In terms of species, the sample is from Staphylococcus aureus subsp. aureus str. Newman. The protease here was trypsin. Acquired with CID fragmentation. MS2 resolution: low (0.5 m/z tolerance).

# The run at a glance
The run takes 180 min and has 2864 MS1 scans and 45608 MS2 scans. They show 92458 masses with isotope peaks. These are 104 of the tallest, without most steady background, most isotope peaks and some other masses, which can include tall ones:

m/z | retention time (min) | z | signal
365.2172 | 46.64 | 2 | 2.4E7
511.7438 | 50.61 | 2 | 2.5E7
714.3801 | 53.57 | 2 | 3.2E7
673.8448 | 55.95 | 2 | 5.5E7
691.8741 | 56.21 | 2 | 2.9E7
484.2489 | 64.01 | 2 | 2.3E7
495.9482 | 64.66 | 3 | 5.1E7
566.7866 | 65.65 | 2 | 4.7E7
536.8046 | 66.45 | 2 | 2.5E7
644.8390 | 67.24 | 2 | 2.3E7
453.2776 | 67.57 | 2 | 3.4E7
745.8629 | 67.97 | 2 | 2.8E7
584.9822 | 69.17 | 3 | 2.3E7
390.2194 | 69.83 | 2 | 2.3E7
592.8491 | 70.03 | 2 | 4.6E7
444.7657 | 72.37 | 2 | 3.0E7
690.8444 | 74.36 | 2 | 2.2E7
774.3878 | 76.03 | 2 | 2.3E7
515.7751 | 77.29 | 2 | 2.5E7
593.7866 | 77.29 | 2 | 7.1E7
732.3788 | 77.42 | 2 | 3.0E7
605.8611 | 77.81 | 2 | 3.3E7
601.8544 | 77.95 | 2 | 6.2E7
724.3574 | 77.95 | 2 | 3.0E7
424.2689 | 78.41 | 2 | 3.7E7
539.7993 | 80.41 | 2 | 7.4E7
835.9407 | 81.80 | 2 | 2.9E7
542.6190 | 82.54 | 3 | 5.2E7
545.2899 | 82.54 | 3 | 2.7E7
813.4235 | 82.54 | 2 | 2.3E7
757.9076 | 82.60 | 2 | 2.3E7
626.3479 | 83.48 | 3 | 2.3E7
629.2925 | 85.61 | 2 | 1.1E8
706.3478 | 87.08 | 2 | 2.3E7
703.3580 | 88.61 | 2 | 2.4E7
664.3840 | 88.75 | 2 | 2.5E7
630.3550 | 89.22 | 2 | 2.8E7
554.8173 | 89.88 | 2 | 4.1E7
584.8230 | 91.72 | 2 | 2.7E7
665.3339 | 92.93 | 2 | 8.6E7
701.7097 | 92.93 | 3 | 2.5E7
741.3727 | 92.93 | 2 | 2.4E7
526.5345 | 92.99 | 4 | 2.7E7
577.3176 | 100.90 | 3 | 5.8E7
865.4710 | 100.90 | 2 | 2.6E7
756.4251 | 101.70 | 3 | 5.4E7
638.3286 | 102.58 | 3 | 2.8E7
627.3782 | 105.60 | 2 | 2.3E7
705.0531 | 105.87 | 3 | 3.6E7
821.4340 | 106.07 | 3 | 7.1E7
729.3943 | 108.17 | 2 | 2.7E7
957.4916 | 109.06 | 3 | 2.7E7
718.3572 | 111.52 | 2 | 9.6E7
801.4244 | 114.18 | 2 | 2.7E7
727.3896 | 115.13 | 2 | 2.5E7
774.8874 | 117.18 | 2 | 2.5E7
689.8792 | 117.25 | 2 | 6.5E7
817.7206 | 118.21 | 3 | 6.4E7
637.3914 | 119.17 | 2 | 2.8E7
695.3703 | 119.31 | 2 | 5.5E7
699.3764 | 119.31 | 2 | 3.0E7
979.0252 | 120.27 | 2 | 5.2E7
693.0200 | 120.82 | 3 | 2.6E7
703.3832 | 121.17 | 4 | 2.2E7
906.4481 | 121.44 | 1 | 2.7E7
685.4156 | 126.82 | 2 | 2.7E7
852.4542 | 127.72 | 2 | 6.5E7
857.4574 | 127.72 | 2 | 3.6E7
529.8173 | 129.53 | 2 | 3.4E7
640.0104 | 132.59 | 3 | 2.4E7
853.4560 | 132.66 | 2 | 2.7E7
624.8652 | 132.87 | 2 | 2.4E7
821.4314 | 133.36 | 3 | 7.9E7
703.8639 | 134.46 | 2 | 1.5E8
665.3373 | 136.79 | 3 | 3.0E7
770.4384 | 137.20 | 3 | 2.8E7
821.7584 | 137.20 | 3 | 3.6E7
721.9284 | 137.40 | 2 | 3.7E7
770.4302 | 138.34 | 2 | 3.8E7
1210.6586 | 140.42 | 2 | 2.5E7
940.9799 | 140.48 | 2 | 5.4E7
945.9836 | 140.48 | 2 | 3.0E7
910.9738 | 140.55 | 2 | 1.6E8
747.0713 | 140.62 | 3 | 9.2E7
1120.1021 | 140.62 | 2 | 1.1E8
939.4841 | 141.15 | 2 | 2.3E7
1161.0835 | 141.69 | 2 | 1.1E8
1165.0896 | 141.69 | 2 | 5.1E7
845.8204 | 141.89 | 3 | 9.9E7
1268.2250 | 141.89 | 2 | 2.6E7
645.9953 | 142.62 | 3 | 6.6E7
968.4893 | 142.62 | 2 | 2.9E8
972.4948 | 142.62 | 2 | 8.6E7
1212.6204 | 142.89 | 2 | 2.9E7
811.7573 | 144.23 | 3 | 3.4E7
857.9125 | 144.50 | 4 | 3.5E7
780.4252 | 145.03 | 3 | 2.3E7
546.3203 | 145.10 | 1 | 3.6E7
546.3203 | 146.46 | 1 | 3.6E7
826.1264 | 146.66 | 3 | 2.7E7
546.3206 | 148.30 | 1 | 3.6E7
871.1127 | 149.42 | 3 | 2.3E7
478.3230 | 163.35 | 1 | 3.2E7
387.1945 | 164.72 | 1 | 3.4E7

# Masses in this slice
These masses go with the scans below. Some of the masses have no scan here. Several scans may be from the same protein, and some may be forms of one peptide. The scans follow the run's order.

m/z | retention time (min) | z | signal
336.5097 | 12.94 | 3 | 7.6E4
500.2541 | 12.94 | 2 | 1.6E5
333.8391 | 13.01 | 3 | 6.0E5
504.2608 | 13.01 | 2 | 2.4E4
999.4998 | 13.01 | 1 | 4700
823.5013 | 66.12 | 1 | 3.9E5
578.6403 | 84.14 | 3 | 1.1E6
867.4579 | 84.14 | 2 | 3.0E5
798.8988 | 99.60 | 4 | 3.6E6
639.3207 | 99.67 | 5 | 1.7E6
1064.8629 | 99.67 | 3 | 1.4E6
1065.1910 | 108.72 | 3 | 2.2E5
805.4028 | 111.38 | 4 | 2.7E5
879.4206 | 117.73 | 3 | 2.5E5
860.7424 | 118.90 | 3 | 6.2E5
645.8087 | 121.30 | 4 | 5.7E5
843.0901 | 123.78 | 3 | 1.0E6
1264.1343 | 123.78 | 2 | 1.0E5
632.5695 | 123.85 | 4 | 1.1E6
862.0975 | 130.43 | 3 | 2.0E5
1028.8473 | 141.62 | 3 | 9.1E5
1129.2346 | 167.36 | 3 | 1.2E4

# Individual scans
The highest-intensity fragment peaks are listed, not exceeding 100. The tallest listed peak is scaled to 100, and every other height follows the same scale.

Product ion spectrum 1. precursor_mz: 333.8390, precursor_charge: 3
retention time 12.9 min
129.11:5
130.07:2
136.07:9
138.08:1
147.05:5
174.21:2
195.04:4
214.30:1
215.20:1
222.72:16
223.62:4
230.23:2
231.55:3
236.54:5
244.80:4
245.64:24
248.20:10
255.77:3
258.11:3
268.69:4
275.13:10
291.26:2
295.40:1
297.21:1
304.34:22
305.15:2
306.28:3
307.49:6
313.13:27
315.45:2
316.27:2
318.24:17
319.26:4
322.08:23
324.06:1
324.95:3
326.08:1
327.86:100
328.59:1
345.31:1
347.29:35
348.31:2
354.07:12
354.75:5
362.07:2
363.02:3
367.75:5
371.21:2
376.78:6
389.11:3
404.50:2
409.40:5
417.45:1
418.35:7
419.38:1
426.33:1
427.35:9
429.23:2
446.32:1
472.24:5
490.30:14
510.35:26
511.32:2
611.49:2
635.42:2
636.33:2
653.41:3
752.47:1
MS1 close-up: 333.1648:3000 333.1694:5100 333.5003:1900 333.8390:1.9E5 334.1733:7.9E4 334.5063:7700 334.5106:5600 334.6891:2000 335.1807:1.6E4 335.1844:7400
Fragment assignments: 347.29 is y3 | 510.35 is y4 | 245.64 is b4²⁺ | 318.24 is b5-H2O²⁺ | 490.30 is b4 | 275.13 is b2 | 248.20 is y2 | 427.35 is b7²⁺ | 136.07 is Imm-Y | 376.78 is b6²⁺ | 472.24 is b4-H2O | 653.41 is b5 | 306.28 is y5²⁺ | 255.77 is y4²⁺ | 174.21 is y3²⁺ | 371.21 is b3-H2O | 230.23 is y2-H2O | 511.32 is y4 M+1
Proposed peptide: HHNTYVTK, almost certain

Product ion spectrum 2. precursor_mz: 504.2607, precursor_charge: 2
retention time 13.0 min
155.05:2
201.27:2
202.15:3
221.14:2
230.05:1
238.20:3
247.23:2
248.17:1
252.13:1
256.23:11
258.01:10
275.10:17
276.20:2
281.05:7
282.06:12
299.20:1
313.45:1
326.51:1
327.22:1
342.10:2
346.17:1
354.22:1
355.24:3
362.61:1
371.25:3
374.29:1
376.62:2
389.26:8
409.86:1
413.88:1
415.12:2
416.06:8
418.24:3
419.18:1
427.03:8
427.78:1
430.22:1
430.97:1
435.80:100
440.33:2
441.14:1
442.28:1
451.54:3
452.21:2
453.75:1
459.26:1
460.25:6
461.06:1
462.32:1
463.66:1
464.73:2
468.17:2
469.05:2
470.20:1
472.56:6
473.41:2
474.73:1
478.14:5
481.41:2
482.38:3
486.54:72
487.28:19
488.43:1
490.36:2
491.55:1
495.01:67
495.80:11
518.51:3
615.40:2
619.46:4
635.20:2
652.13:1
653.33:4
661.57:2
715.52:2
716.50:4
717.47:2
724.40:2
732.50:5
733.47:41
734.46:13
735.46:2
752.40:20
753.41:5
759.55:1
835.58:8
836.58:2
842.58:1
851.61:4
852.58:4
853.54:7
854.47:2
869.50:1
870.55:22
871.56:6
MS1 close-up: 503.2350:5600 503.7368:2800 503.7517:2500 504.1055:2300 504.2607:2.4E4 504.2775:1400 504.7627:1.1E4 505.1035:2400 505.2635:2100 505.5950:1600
Against scan 1, this peptide measures about 8.01 Da heavier. The peaks in common include scan 1's b2, b4 and b5. Moved by the same mass: scan 1's y2 to 256.23, y3 to 355.24, y4 to 518.51.
Fragment assignments: 435.80 is y7²⁺ | 495.01 is precursor-H2O²⁺ | 733.47 is y6 | 870.55 is y7 | 752.40 is b6 | 275.10 is b2 | 734.46 is y6 M+1 | 256.23 is y2 | 835.58 is b7-H2O | 389.26 is b3 | 871.56 is y7 M+1 | 753.41 is b6 M+1 | 653.33 is b5 | 619.46 is y5 | 716.50 is y6-NH3 | 371.25 is b3-H2O | 238.20 is y2-H2O | 518.51 is y4 | 355.24 is y3 | 155.05 is y1 | 724.40 is a6 | 490.36 is b4 | 717.47 is y6-NH3 M+1
Proposed peptide: HHNTYVTK[Label:13C(6)15N(2)], almost certain

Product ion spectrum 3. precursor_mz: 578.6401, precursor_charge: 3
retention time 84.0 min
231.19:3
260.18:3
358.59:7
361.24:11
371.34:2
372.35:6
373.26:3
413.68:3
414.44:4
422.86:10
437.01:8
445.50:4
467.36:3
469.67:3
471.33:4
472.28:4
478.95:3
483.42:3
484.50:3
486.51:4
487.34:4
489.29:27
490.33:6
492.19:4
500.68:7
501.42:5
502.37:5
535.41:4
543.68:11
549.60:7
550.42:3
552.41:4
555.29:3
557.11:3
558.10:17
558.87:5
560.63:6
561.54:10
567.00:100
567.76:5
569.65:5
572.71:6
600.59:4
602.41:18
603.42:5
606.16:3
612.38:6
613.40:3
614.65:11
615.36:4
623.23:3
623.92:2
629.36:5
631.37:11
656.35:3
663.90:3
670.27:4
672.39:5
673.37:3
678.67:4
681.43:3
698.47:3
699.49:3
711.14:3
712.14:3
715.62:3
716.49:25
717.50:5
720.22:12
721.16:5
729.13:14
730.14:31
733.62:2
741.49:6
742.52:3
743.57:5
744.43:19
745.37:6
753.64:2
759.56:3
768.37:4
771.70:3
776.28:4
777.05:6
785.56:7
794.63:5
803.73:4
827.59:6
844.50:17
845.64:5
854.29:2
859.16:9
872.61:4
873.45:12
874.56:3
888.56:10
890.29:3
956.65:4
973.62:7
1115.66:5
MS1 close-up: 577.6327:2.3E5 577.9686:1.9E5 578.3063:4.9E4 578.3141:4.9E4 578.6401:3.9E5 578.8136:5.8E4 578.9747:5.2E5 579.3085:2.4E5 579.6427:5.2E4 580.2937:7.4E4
Fragment assignments: 567.00 is b9²⁺ | 730.14 is y12²⁺ | 489.29 is y4 | 716.49 is y6 | 744.43 is b6-NH3 | 602.41 is y5 | 558.10 is b9-H2O²⁺ or b9-NH3²⁺ | 844.50 is y7 | 873.45 is b7-NH3 | 361.24 is y3 | 614.65 is b10-H2O²⁺ or b10-NH3²⁺ | 543.68 is y9²⁺ | 631.37 is b5-NH3 | 422.86 is y7²⁺ | 437.01 is b7-H2O²⁺ | 973.62 is y8 | 745.37 is b6-NH3 M+1 | 490.33 is y4 M+1 | 845.64 is y7 M+1 | 717.50 is y6 M+1 | 672.39 is y11²⁺ | 603.42 is y5 M+1 | 471.33 is y4-H2O | 874.56 is b7-NH3 M+1 | 698.47 is y6-H2O
Proposed peptide: QFDKEIEQNIQTLK, almost certain

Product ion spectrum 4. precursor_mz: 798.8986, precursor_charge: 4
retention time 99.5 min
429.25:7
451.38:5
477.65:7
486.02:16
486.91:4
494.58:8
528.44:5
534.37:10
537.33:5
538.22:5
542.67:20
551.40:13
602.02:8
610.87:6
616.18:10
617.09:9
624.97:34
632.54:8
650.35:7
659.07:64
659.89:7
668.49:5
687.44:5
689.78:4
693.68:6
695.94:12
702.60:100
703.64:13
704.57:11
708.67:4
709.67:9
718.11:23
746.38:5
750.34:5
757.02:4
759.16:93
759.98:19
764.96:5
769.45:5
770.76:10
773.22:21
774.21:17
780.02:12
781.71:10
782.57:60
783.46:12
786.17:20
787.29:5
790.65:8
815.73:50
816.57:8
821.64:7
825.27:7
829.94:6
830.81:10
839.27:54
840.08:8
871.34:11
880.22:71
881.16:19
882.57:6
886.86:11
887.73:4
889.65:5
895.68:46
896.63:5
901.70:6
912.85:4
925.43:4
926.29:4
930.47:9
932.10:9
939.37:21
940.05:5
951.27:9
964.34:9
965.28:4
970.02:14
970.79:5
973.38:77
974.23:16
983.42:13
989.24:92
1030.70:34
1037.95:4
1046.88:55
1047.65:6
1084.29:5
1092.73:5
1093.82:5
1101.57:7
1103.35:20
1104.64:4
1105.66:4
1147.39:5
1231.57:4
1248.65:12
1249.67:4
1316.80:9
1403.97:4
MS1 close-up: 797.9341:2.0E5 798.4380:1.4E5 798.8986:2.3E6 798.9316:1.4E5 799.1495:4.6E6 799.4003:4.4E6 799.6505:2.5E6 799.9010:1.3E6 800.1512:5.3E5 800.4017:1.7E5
Fragment assignments: 702.60 is y13²⁺ | 759.16 is y14²⁺ | 989.24 is y27³⁺ | 973.38 is y17²⁺ or b27³⁺ | 880.22 is y16²⁺ | 659.07 is y12²⁺ or b18³⁺ | 782.57 is b14²⁺ | 1046.88 is y18²⁺ | 839.27 is b15²⁺ | 815.73 is y15²⁺ | 895.68 is b16²⁺ | 624.97 is b12²⁺ | 718.11 is b13²⁺ | 939.37 is b17²⁺ | 1103.35 is y19²⁺ | 970.02 is y26³⁺ | 551.40 is b11²⁺ | 1248.65 is b12 | 932.10 is y24³⁺ | 1316.80 is y12 | 632.54 is y6 | 1101.57 is b11 | 650.35 is b7 | 746.38 is b8-H2O | 537.33 is b6 | 889.65 is y8 | 1249.67 is b12 M+1 | 1231.57 is b12-NH3 | 1105.66 is y10
Proposed peptide: NNGGGHLNHSLFWELLSPNSEEKGTVVEK, almost certain

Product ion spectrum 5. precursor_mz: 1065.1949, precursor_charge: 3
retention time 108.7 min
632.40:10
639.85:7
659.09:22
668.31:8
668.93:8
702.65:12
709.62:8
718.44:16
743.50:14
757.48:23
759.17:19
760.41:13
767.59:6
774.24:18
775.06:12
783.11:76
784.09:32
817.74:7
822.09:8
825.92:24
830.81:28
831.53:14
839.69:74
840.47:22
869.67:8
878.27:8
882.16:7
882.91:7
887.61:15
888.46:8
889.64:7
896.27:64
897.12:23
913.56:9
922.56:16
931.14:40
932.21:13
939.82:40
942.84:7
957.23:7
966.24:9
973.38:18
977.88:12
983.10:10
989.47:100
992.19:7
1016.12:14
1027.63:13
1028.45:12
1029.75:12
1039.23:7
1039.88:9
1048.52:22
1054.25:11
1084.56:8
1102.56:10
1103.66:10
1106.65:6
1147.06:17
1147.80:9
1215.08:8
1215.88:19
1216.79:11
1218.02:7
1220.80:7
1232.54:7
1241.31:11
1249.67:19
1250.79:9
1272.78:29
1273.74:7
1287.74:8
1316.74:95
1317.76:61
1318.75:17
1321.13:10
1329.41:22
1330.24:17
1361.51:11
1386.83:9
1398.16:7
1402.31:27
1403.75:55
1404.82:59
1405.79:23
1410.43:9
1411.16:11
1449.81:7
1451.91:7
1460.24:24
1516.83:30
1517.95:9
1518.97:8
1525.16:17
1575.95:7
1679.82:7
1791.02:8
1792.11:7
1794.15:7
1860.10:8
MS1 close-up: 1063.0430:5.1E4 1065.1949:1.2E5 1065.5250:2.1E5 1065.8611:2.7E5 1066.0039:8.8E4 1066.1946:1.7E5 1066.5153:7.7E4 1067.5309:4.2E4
Relative to scan 4, this peptide measures about 1.00 Da heavier. Shared peaks include that scan's b13²⁺, b15²⁺, b17²⁺, y6, y12, y13²⁺ and y14²⁺.
Fragment assignments: 989.47 is b10 | 1316.74 is y12 | 783.11 is b14²⁺ | 839.69 is b15²⁺ | 896.27 is b16²⁺ | 1317.76 is y12 M+1 | 1404.82 is y13 M+1 | 1403.75 is y13 | 939.82 is b17²⁺ | 1516.83 is y14 | 1272.78 is y22²⁺ or b23-H2O²⁺ | 659.09 is y12²⁺ or b18³⁺ | 1329.41 is y23²⁺ | 759.17 is y14²⁺ | 1249.67 is b12 | 973.38 is y17²⁺ | 1147.06 is y20²⁺ | 718.44 is b13²⁺ | 743.50 is y7-NH3 | 702.65 is y13²⁺ | 1102.56 is b11 | 632.40 is y6 | 1410.43 is b26²⁺ | 1250.79 is b12 M+1 | 1517.95 is y14 M+1 | 1791.02 is b16 | 1215.08 is y21²⁺ | 1084.56 is b11-H2O | 1792.11 is b16 M+1 | 1232.54 is b12-NH3
Proposed peptide: NNGGGHLN[Deamidated]HSLFWELLSPNSEEKGTVVEK, about even / NN[Deamidated]GGGHLNHSLFWELLSPNSEEKGTVVEK, less likely

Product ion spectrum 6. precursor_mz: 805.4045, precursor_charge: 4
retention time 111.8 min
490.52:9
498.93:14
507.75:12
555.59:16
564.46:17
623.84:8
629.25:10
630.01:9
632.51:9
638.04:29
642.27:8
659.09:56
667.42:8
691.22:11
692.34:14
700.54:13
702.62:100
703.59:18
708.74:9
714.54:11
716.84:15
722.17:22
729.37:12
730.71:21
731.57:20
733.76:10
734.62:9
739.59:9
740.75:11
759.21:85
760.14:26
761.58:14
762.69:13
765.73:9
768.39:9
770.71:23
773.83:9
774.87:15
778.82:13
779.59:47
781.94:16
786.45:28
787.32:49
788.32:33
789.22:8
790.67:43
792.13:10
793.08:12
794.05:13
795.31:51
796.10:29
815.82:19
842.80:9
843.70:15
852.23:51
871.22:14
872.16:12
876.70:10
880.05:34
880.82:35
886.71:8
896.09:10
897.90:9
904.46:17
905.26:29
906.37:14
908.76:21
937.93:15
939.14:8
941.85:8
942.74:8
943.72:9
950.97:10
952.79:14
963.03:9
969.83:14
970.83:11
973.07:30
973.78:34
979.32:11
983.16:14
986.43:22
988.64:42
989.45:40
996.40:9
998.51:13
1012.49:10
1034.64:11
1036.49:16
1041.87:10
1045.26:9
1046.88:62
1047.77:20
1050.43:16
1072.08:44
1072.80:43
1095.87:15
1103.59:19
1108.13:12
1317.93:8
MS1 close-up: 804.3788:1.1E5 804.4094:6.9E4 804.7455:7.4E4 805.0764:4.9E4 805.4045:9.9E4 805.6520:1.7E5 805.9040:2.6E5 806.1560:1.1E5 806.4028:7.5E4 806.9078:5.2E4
Compared with scan 4, the neutral mass is about 26.02 Da heavier. Shared peaks include scan 4's y6, y13²⁺, y14²⁺, y16²⁺ and y18²⁺. Shifted by that mass, divided by the ion's charge: that scan's b11²⁺ to 564.46, b12²⁺ to 638.04, b14²⁺ to 795.31, b15²⁺ to 852.23, b16²⁺ to 908.76.
Fragment assignments: 702.62 is y13²⁺ | 759.21 is y14²⁺ | 1046.88 is y18²⁺ | 795.31 is b14²⁺ | 852.23 is b15²⁺ | 880.05 is y16²⁺ | 973.07 is y17²⁺ | 638.04 is b12²⁺ | 908.76 is b16²⁺ | 564.46 is b11²⁺ | 996.40 is b10-H2O | 632.51 is y6
Proposed peptide: [Delta:H(2)C(2)]-NNGGGHLNHSLFWELLSPNSEEKGTVVEK, about even

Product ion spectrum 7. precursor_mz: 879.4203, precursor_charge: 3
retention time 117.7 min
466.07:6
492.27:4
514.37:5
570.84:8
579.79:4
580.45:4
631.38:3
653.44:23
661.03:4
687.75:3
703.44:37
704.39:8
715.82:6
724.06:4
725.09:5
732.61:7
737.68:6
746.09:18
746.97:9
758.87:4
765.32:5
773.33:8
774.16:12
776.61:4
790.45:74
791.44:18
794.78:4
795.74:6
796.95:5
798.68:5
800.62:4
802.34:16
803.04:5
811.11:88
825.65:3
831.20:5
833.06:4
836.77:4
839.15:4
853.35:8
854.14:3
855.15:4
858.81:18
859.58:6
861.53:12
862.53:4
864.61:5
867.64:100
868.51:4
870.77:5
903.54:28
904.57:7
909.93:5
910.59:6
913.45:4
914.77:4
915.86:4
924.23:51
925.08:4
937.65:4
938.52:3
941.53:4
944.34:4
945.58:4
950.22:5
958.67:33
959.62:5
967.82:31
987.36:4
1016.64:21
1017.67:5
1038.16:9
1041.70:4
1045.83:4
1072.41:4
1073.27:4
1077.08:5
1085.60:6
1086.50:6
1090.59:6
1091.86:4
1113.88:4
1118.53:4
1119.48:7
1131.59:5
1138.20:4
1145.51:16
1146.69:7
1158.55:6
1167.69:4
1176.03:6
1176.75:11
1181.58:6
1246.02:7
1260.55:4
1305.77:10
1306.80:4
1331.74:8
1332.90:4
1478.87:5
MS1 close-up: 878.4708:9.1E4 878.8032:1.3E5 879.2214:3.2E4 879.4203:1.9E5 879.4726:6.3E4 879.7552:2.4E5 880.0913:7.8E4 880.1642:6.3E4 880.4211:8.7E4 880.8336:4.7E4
Fragment assignments: 867.64 is b15²⁺ | 811.11 is b14²⁺ | 790.45 is y7 | 924.23 is b16²⁺ | 703.44 is y6 | 958.67 is b9 or b17-H2O²⁺ | 967.82 is b17²⁺ | 903.54 is y8 | 653.44 is b12²⁺ | 1016.64 is y9 | 858.81 is b15-H2O²⁺ or b15-NH3²⁺ | 791.44 is y7 M+1 | 1145.51 is y10 | 802.34 is b14-H2O²⁺ or b14-NH3²⁺ | 1305.77 is b12 | 704.39 is y6 M+1 | 1331.74 is y11 | 1146.69 is y10 M+1 | 904.57 is y8 M+1 | 1090.59 is y18²⁺ | 1158.55 is b11 | 1017.67 is y9 M+1 | 1478.87 is y12 | 1332.90 is y11 M+1 | 492.27 is y4 | 1306.80 is b12 M+1 | 941.53 is b9-NH3
Proposed peptide: [Carbamidomethyl]-NNGGGHLNHSLFWELLSPNSEEK, about even

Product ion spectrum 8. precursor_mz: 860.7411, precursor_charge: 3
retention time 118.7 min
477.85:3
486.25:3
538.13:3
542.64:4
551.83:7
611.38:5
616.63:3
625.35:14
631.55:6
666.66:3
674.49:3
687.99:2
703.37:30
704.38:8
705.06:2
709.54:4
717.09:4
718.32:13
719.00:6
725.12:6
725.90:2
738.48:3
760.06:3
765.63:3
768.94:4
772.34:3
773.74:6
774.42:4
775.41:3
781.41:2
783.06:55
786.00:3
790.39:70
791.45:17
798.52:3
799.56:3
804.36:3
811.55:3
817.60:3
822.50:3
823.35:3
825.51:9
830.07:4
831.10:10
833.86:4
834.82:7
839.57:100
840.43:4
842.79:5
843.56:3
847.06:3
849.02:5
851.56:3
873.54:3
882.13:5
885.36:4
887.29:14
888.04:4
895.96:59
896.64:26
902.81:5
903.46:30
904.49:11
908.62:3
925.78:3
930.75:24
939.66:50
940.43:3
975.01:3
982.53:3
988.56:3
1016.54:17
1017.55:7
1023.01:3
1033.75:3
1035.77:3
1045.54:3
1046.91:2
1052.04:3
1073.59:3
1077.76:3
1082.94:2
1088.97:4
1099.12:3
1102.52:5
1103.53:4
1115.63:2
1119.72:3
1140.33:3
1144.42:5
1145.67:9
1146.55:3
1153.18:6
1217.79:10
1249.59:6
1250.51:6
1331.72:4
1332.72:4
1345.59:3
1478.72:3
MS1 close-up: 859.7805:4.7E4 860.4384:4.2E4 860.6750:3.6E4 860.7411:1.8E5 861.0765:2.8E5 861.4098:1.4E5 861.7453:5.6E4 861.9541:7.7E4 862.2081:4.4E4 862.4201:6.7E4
Relative to scan 4, the neutral mass is about 612.36 Da lighter. The peaks in common include scan 4's b11²⁺, b12²⁺, b13²⁺, b14²⁺, b15²⁺, b16²⁺ and b17²⁺.
Fragment assignments: 839.57 is b15²⁺ | 790.39 is y7 | 895.96 is b16²⁺ | 783.06 is b14²⁺ | 939.66 is b17²⁺ | 703.37 is y6 | 903.46 is y8 | 930.75 is b17-H2O²⁺ | 791.45 is y7 M+1 | 1016.54 is y9 | 887.29 is b16-H2O²⁺ or b16-NH3²⁺ | 625.35 is b12²⁺ | 718.32 is b13²⁺ | 904.49 is y8 M+1 | 831.10 is y14-H2O²⁺ or b15-NH3²⁺ | 1217.79 is b22²⁺ | 1145.67 is y10 | 704.38 is y6 M+1 | 551.83 is b11²⁺ | 1017.55 is y9 M+1 | 1249.59 is b12 | 1102.52 is b11 | 1331.72 is y11 | 1103.53 is b11 M+1 | 1146.55 is y10 M+1 | 538.13 is b6 | 1478.72 is y12 | 772.34 is y7-H2O
Proposed peptide: NN[Deamidated]GGGHLNHSLFWELLSPNSEEK, more likely than not / N[Deamidated]NGGGHLNHSLFWELLSPNSEEK, less likely / NNGGGHLN[Deamidated]HSLFWELLSPNSEEK, less likely

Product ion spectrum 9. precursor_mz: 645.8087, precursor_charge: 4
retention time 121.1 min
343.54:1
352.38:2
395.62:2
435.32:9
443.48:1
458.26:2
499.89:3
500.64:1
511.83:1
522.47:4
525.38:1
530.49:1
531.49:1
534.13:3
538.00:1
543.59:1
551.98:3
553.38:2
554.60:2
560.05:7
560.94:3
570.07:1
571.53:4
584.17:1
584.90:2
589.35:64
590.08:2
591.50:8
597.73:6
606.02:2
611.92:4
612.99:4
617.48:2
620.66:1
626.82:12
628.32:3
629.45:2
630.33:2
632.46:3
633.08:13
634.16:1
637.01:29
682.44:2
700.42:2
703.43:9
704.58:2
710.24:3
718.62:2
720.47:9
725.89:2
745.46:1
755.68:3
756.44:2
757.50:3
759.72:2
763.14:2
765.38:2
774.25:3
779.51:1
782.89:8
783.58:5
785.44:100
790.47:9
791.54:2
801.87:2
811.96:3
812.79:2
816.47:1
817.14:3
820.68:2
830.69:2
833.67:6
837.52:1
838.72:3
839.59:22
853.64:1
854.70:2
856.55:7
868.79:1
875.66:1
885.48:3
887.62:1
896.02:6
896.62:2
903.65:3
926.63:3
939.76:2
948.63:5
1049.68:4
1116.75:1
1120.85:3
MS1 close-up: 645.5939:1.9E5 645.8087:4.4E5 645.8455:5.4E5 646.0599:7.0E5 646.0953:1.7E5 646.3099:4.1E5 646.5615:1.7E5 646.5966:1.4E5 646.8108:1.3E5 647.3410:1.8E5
Against scan 4, this peptide measures about 612.36 Da lighter. Shared peaks include scan 4's b14²⁺, b15²⁺ and b16²⁺.
Fragment assignments: 589.35 is y5-NH3 | 839.59 is b15²⁺ | 633.08 is b7-H2O | 626.82 is b17³⁺ | 790.47 is y7 | 703.43 is y6 | 782.89 is b14²⁺ | 896.02 is b16²⁺ | 551.98 is b11²⁺ | 791.54 is y7 M+1 | 704.58 is y6 M+1 | 634.16 is b7-H2O M+1
Proposed peptide: NN[Deamidated]GGGHLNHSLFWELLSPNSEEK, more likely than not / N[Deamidated]NGGGHLNHSLFWELLSPNSEEK, less likely / NNGGGHLN[Deamidated]HSLFWELLSPNSEEK, less likely

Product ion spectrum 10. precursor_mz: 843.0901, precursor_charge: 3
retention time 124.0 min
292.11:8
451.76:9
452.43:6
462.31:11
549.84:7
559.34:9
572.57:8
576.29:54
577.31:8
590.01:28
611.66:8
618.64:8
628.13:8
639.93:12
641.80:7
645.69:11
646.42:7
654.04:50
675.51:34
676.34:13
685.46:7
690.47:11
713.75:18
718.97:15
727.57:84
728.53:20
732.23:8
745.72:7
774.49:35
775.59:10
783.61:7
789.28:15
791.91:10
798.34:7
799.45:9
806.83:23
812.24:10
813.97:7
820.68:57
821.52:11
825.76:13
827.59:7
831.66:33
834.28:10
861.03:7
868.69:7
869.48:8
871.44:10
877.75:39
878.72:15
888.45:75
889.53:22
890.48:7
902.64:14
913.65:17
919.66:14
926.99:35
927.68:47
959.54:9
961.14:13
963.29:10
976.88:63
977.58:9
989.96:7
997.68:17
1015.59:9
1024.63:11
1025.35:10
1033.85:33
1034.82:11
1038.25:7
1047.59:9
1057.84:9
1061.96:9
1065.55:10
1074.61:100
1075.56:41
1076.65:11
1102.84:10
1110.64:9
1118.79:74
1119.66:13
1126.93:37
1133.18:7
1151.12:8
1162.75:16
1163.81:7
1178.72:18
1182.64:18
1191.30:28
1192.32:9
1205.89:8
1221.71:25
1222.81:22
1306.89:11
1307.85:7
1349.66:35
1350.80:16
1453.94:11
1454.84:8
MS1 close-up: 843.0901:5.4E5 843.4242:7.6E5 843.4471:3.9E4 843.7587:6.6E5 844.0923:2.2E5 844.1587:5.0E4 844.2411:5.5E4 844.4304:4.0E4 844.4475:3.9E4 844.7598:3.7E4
Fragment assignments: 1074.61 is y8 | 727.57 is b12²⁺ | 888.45 is y7 | 1118.79 is y18²⁺ | 976.88 is b16²⁺ | 820.68 is b13²⁺ | 576.29 is y4 | 654.04 is b11²⁺ | 1075.56 is y8 M+1 | 877.75 is b14²⁺ | 1126.93 is b18²⁺ | 1349.66 is y11 | 926.99 is b15²⁺ | 774.49 is y6 | 675.51 is y5 or y11²⁺ | 1033.85 is b17²⁺ | 590.01 is b9²⁺ | 1191.30 is b19²⁺ | 1221.71 is y9 | 889.53 is y7 M+1 | 1222.81 is y9 M+1 | 1178.72 is b9 | 997.68 is y16²⁺ | 1350.80 is y11 M+1 | 919.66 is y15²⁺ | 902.64 is b7 | 1306.89 is b11 | 1453.94 is b12 | 1024.63 is b17-H2O²⁺ | 462.31 is y3 | 690.47 is b5 | 775.59 is y6 M+1 | 1065.55 is b8 | 451.76 is b7²⁺ | 1047.59 is b8-H2O | 559.34 is y4-NH3 | 1061.96 is y17²⁺ | 618.64 is b10²⁺ or b15³⁺ | 292.11 is b2 | 577.31 is y4 M+1 | 611.66 is y9²⁺ | 732.23 is y12²⁺ | 1454.84 is b12 M+1 | 868.69 is b14-H2O²⁺ | 1307.85 is b11 M+1
Proposed peptide: YQNKRPDYIGAFWNVVNWEK, almost certain

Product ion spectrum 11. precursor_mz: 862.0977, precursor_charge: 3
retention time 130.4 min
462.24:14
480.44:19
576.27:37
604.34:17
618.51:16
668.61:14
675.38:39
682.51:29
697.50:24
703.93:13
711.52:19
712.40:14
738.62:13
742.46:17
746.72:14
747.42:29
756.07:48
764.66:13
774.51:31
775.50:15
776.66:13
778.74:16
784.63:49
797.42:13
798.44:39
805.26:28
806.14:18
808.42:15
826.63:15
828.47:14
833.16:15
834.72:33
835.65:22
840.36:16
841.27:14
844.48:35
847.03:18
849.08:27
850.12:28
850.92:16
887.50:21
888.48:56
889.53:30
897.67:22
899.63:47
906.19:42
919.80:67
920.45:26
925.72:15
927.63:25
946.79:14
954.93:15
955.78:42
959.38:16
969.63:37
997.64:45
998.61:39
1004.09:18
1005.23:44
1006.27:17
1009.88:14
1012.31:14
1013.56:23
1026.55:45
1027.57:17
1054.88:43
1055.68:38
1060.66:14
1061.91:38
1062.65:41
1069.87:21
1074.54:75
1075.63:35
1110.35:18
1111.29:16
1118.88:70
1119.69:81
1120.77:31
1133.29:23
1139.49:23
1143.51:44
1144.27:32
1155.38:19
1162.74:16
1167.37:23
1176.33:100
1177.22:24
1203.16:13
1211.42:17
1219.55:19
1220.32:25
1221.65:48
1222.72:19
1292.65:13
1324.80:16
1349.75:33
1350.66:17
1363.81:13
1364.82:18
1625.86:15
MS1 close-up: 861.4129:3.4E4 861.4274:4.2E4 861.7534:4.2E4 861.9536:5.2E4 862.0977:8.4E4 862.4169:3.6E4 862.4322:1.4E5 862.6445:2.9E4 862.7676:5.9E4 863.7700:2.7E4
Fragment assignments: 1074.54 is y8 | 888.48 is y7 | 756.07 is b12²⁺ | 1221.65 is y9 | 899.63 is y14²⁺ | 1005.23 is b16²⁺ | 906.19 is b14²⁺ | 955.78 is b15²⁺ | 675.38 is y5 | 1061.91 is b17²⁺ | 576.27 is y4 | 1075.63 is y8 M+1 | 774.51 is y6 | 889.53 is y7 M+1 | 682.51 is b11²⁺ | 849.08 is b13²⁺ | 1219.55 is b19²⁺ | 1222.72 is y9 M+1 | 1155.38 is b18²⁺ | 1211.42 is y19²⁺ | 775.50 is y6 M+1 | 462.24 is y3 | 1363.81 is b11 | 703.93 is y11²⁺ | 1292.65 is y10 or b10
Proposed peptide: YQNKRPDYINAFWNVVNWEK, almost certain

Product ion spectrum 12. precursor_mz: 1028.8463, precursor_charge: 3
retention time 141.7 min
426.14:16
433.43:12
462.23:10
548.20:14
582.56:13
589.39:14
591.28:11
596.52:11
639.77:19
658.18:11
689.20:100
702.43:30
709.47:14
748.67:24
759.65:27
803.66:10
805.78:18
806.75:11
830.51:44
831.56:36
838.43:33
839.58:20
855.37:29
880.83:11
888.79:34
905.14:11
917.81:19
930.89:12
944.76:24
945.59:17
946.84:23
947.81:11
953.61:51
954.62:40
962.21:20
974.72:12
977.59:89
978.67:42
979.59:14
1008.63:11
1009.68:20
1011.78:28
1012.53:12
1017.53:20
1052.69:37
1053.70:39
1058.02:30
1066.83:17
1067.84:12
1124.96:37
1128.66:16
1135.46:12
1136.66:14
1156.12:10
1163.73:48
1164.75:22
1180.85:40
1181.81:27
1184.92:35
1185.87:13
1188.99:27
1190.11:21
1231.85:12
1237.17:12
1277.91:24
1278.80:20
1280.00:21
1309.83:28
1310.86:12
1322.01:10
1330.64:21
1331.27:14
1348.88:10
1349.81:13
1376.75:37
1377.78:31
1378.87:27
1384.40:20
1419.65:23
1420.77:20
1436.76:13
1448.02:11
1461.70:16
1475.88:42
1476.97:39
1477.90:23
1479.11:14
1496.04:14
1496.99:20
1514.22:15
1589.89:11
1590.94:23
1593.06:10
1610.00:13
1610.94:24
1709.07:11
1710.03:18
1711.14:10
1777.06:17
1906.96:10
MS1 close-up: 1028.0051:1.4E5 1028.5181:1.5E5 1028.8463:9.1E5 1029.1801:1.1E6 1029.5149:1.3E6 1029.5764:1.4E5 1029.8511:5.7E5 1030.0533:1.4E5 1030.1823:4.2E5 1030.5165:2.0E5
Fragment assignments: 689.20 is b11²⁺ | 977.59 is b8 | 953.61 is y8 | 1163.73 is b9 or y19²⁺ | 830.51 is b7 | 1475.88 is b12 | 978.67 is b8 M+1 | 1180.85 is y10 | 1476.97 is b12 M+1 | 1376.75 is b11 | 1052.69 is y9 | 888.79 is b14²⁺ | 838.43 is y7 | 1377.78 is b11 M+1 | 702.43 is b5 | 855.37 is y14²⁺ | 1309.83 is y11 | 1188.99 is b19²⁺ | 759.65 is b6 | 1181.81 is y10 M+1 | 748.67 is y12²⁺ | 1419.65 is b23²⁺ | 1330.64 is y22²⁺ | 839.58 is y7 M+1 | 805.78 is y13²⁺ | 1066.83 is b17²⁺ | 589.39 is b4 | 709.47 is y6 | 582.56 is b9²⁺ | 1610.00 is y13 | 433.43 is y4 | 1310.86 is y11 M+1 | 1709.07 is y14 | 1589.89 is b13 | 596.52 is y5
Proposed peptide: [Carbamidomethyl]-RPDYIGAFWNVVNWEKVDELYNATK, about even

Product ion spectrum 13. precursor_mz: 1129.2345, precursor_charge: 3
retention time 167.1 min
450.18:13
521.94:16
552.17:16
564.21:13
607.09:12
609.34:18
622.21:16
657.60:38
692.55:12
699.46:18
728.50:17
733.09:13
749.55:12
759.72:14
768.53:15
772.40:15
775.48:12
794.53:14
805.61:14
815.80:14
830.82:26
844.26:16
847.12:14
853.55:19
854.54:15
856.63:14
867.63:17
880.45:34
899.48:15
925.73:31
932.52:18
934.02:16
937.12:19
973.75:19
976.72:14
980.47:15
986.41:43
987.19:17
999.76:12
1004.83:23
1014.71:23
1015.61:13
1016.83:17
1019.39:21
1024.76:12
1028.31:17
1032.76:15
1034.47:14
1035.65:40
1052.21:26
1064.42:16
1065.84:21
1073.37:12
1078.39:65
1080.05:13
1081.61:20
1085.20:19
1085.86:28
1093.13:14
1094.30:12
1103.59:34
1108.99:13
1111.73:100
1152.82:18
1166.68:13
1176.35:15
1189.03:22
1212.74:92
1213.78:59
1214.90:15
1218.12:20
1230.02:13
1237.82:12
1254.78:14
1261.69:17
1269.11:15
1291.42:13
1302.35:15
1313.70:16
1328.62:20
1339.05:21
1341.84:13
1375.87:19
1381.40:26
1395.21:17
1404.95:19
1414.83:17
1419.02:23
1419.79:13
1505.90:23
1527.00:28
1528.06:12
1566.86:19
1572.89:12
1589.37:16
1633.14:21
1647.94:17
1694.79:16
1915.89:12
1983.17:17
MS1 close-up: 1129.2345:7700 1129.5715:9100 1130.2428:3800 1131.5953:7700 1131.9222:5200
Fragment assignments: 1212.74 is y11 | 1213.78 is y11 M+1 | 986.41 is b18²⁺ | 657.60 is y12²⁺ | 880.45 is b16²⁺ | 1103.59 is b10 | 1085.20 is y20²⁺ | 937.12 is b17²⁺ | 1414.83 is y13 | 1313.70 is y12 | 607.09 is y11²⁺
Proposed peptide: FGSGWAWLVVNN[Deamidated]GQLEIVTTPNQDNPLTEGK, less likely / FGSGWAWLVVNNGQLEIVTTPNQDNPLTEGK at M+1, less likely / FGSGWAWLVVNNGQ[Deamidated]LEIVTTPNQDNPLTEGK, less likely

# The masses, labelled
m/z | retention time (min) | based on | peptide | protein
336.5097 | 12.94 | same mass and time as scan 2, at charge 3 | HHNTYVTK[Label:13C(6)15N(2)] | sodA (or a close relative)
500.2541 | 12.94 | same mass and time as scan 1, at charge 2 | HHNTYVTK | sodA (or a close relative)
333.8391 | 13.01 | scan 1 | HHNTYVTK | sodA (or a close relative)
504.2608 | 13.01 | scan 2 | HHNTYVTK[Label:13C(6)15N(2)] | sodA (or a close relative)
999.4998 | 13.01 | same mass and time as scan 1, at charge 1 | HHNTYVTK | sodA (or a close relative)
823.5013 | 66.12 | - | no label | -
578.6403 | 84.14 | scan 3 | QFDKEIEQNIQTLK | Aspartate transaminase (A0A0H3K9C1)
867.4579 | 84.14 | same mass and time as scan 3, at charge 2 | QFDKEIEQNIQTLK | Aspartate transaminase (A0A0H3K9C1)
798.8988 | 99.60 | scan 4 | NNGGGHLNHSLFWELLSPNSEEKGTVVEK | sodA
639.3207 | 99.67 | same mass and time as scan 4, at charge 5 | NNGGGHLNHSLFWELLSPNSEEKGTVVEK | sodA
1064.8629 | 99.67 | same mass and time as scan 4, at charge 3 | NNGGGHLNHSLFWELLSPNSEEKGTVVEK | sodA
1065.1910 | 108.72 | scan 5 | NNGGGHLN[Deamidated]HSLFWELLSPNSEEKGTVVEK (site uncertain) | sodA
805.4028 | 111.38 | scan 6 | [Delta:H(2)C(2)]-NNGGGHLNHSLFWELLSPNSEEKGTVVEK (uncertain) | sodA, if the peptide is right
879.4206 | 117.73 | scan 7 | [Carbamidomethyl]-NNGGGHLNHSLFWELLSPNSEEK (uncertain) | sodA, if the peptide is right
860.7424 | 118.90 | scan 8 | NN[Deamidated]GGGHLNHSLFWELLSPNSEEK (site uncertain) | sodA
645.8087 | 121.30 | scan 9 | NN[Deamidated]GGGHLNHSLFWELLSPNSEEK (site uncertain) | sodA
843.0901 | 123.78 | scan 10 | YQNKRPDYIGAFWNVVNWEK | sodA
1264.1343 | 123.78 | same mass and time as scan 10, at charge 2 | YQNKRPDYIGAFWNVVNWEK | sodA
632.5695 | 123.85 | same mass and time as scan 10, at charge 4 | YQNKRPDYIGAFWNVVNWEK | sodA
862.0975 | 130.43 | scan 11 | YQNKRPDYINAFWNVVNWEK | a variant or close relative of sodA
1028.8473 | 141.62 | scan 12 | [Carbamidomethyl]-RPDYIGAFWNVVNWEKVDELYNATK (uncertain) | sodA, if the peptide is right
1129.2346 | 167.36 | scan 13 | FGSGWAWLVVNN[Deamidated]GQLEIVTTPNQDNPLTEGK (only a guess) | sodA, if the peptide is right

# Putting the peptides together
- Scans 1, 2, 4, 5, 8, 9, 10 and 11: 5 peptides of Superoxide dismutase [Mn/Fe] 1 (sodA, P0A0J1) or of its close relatives. Scans 6, 7, 12 and 13 may belong here too.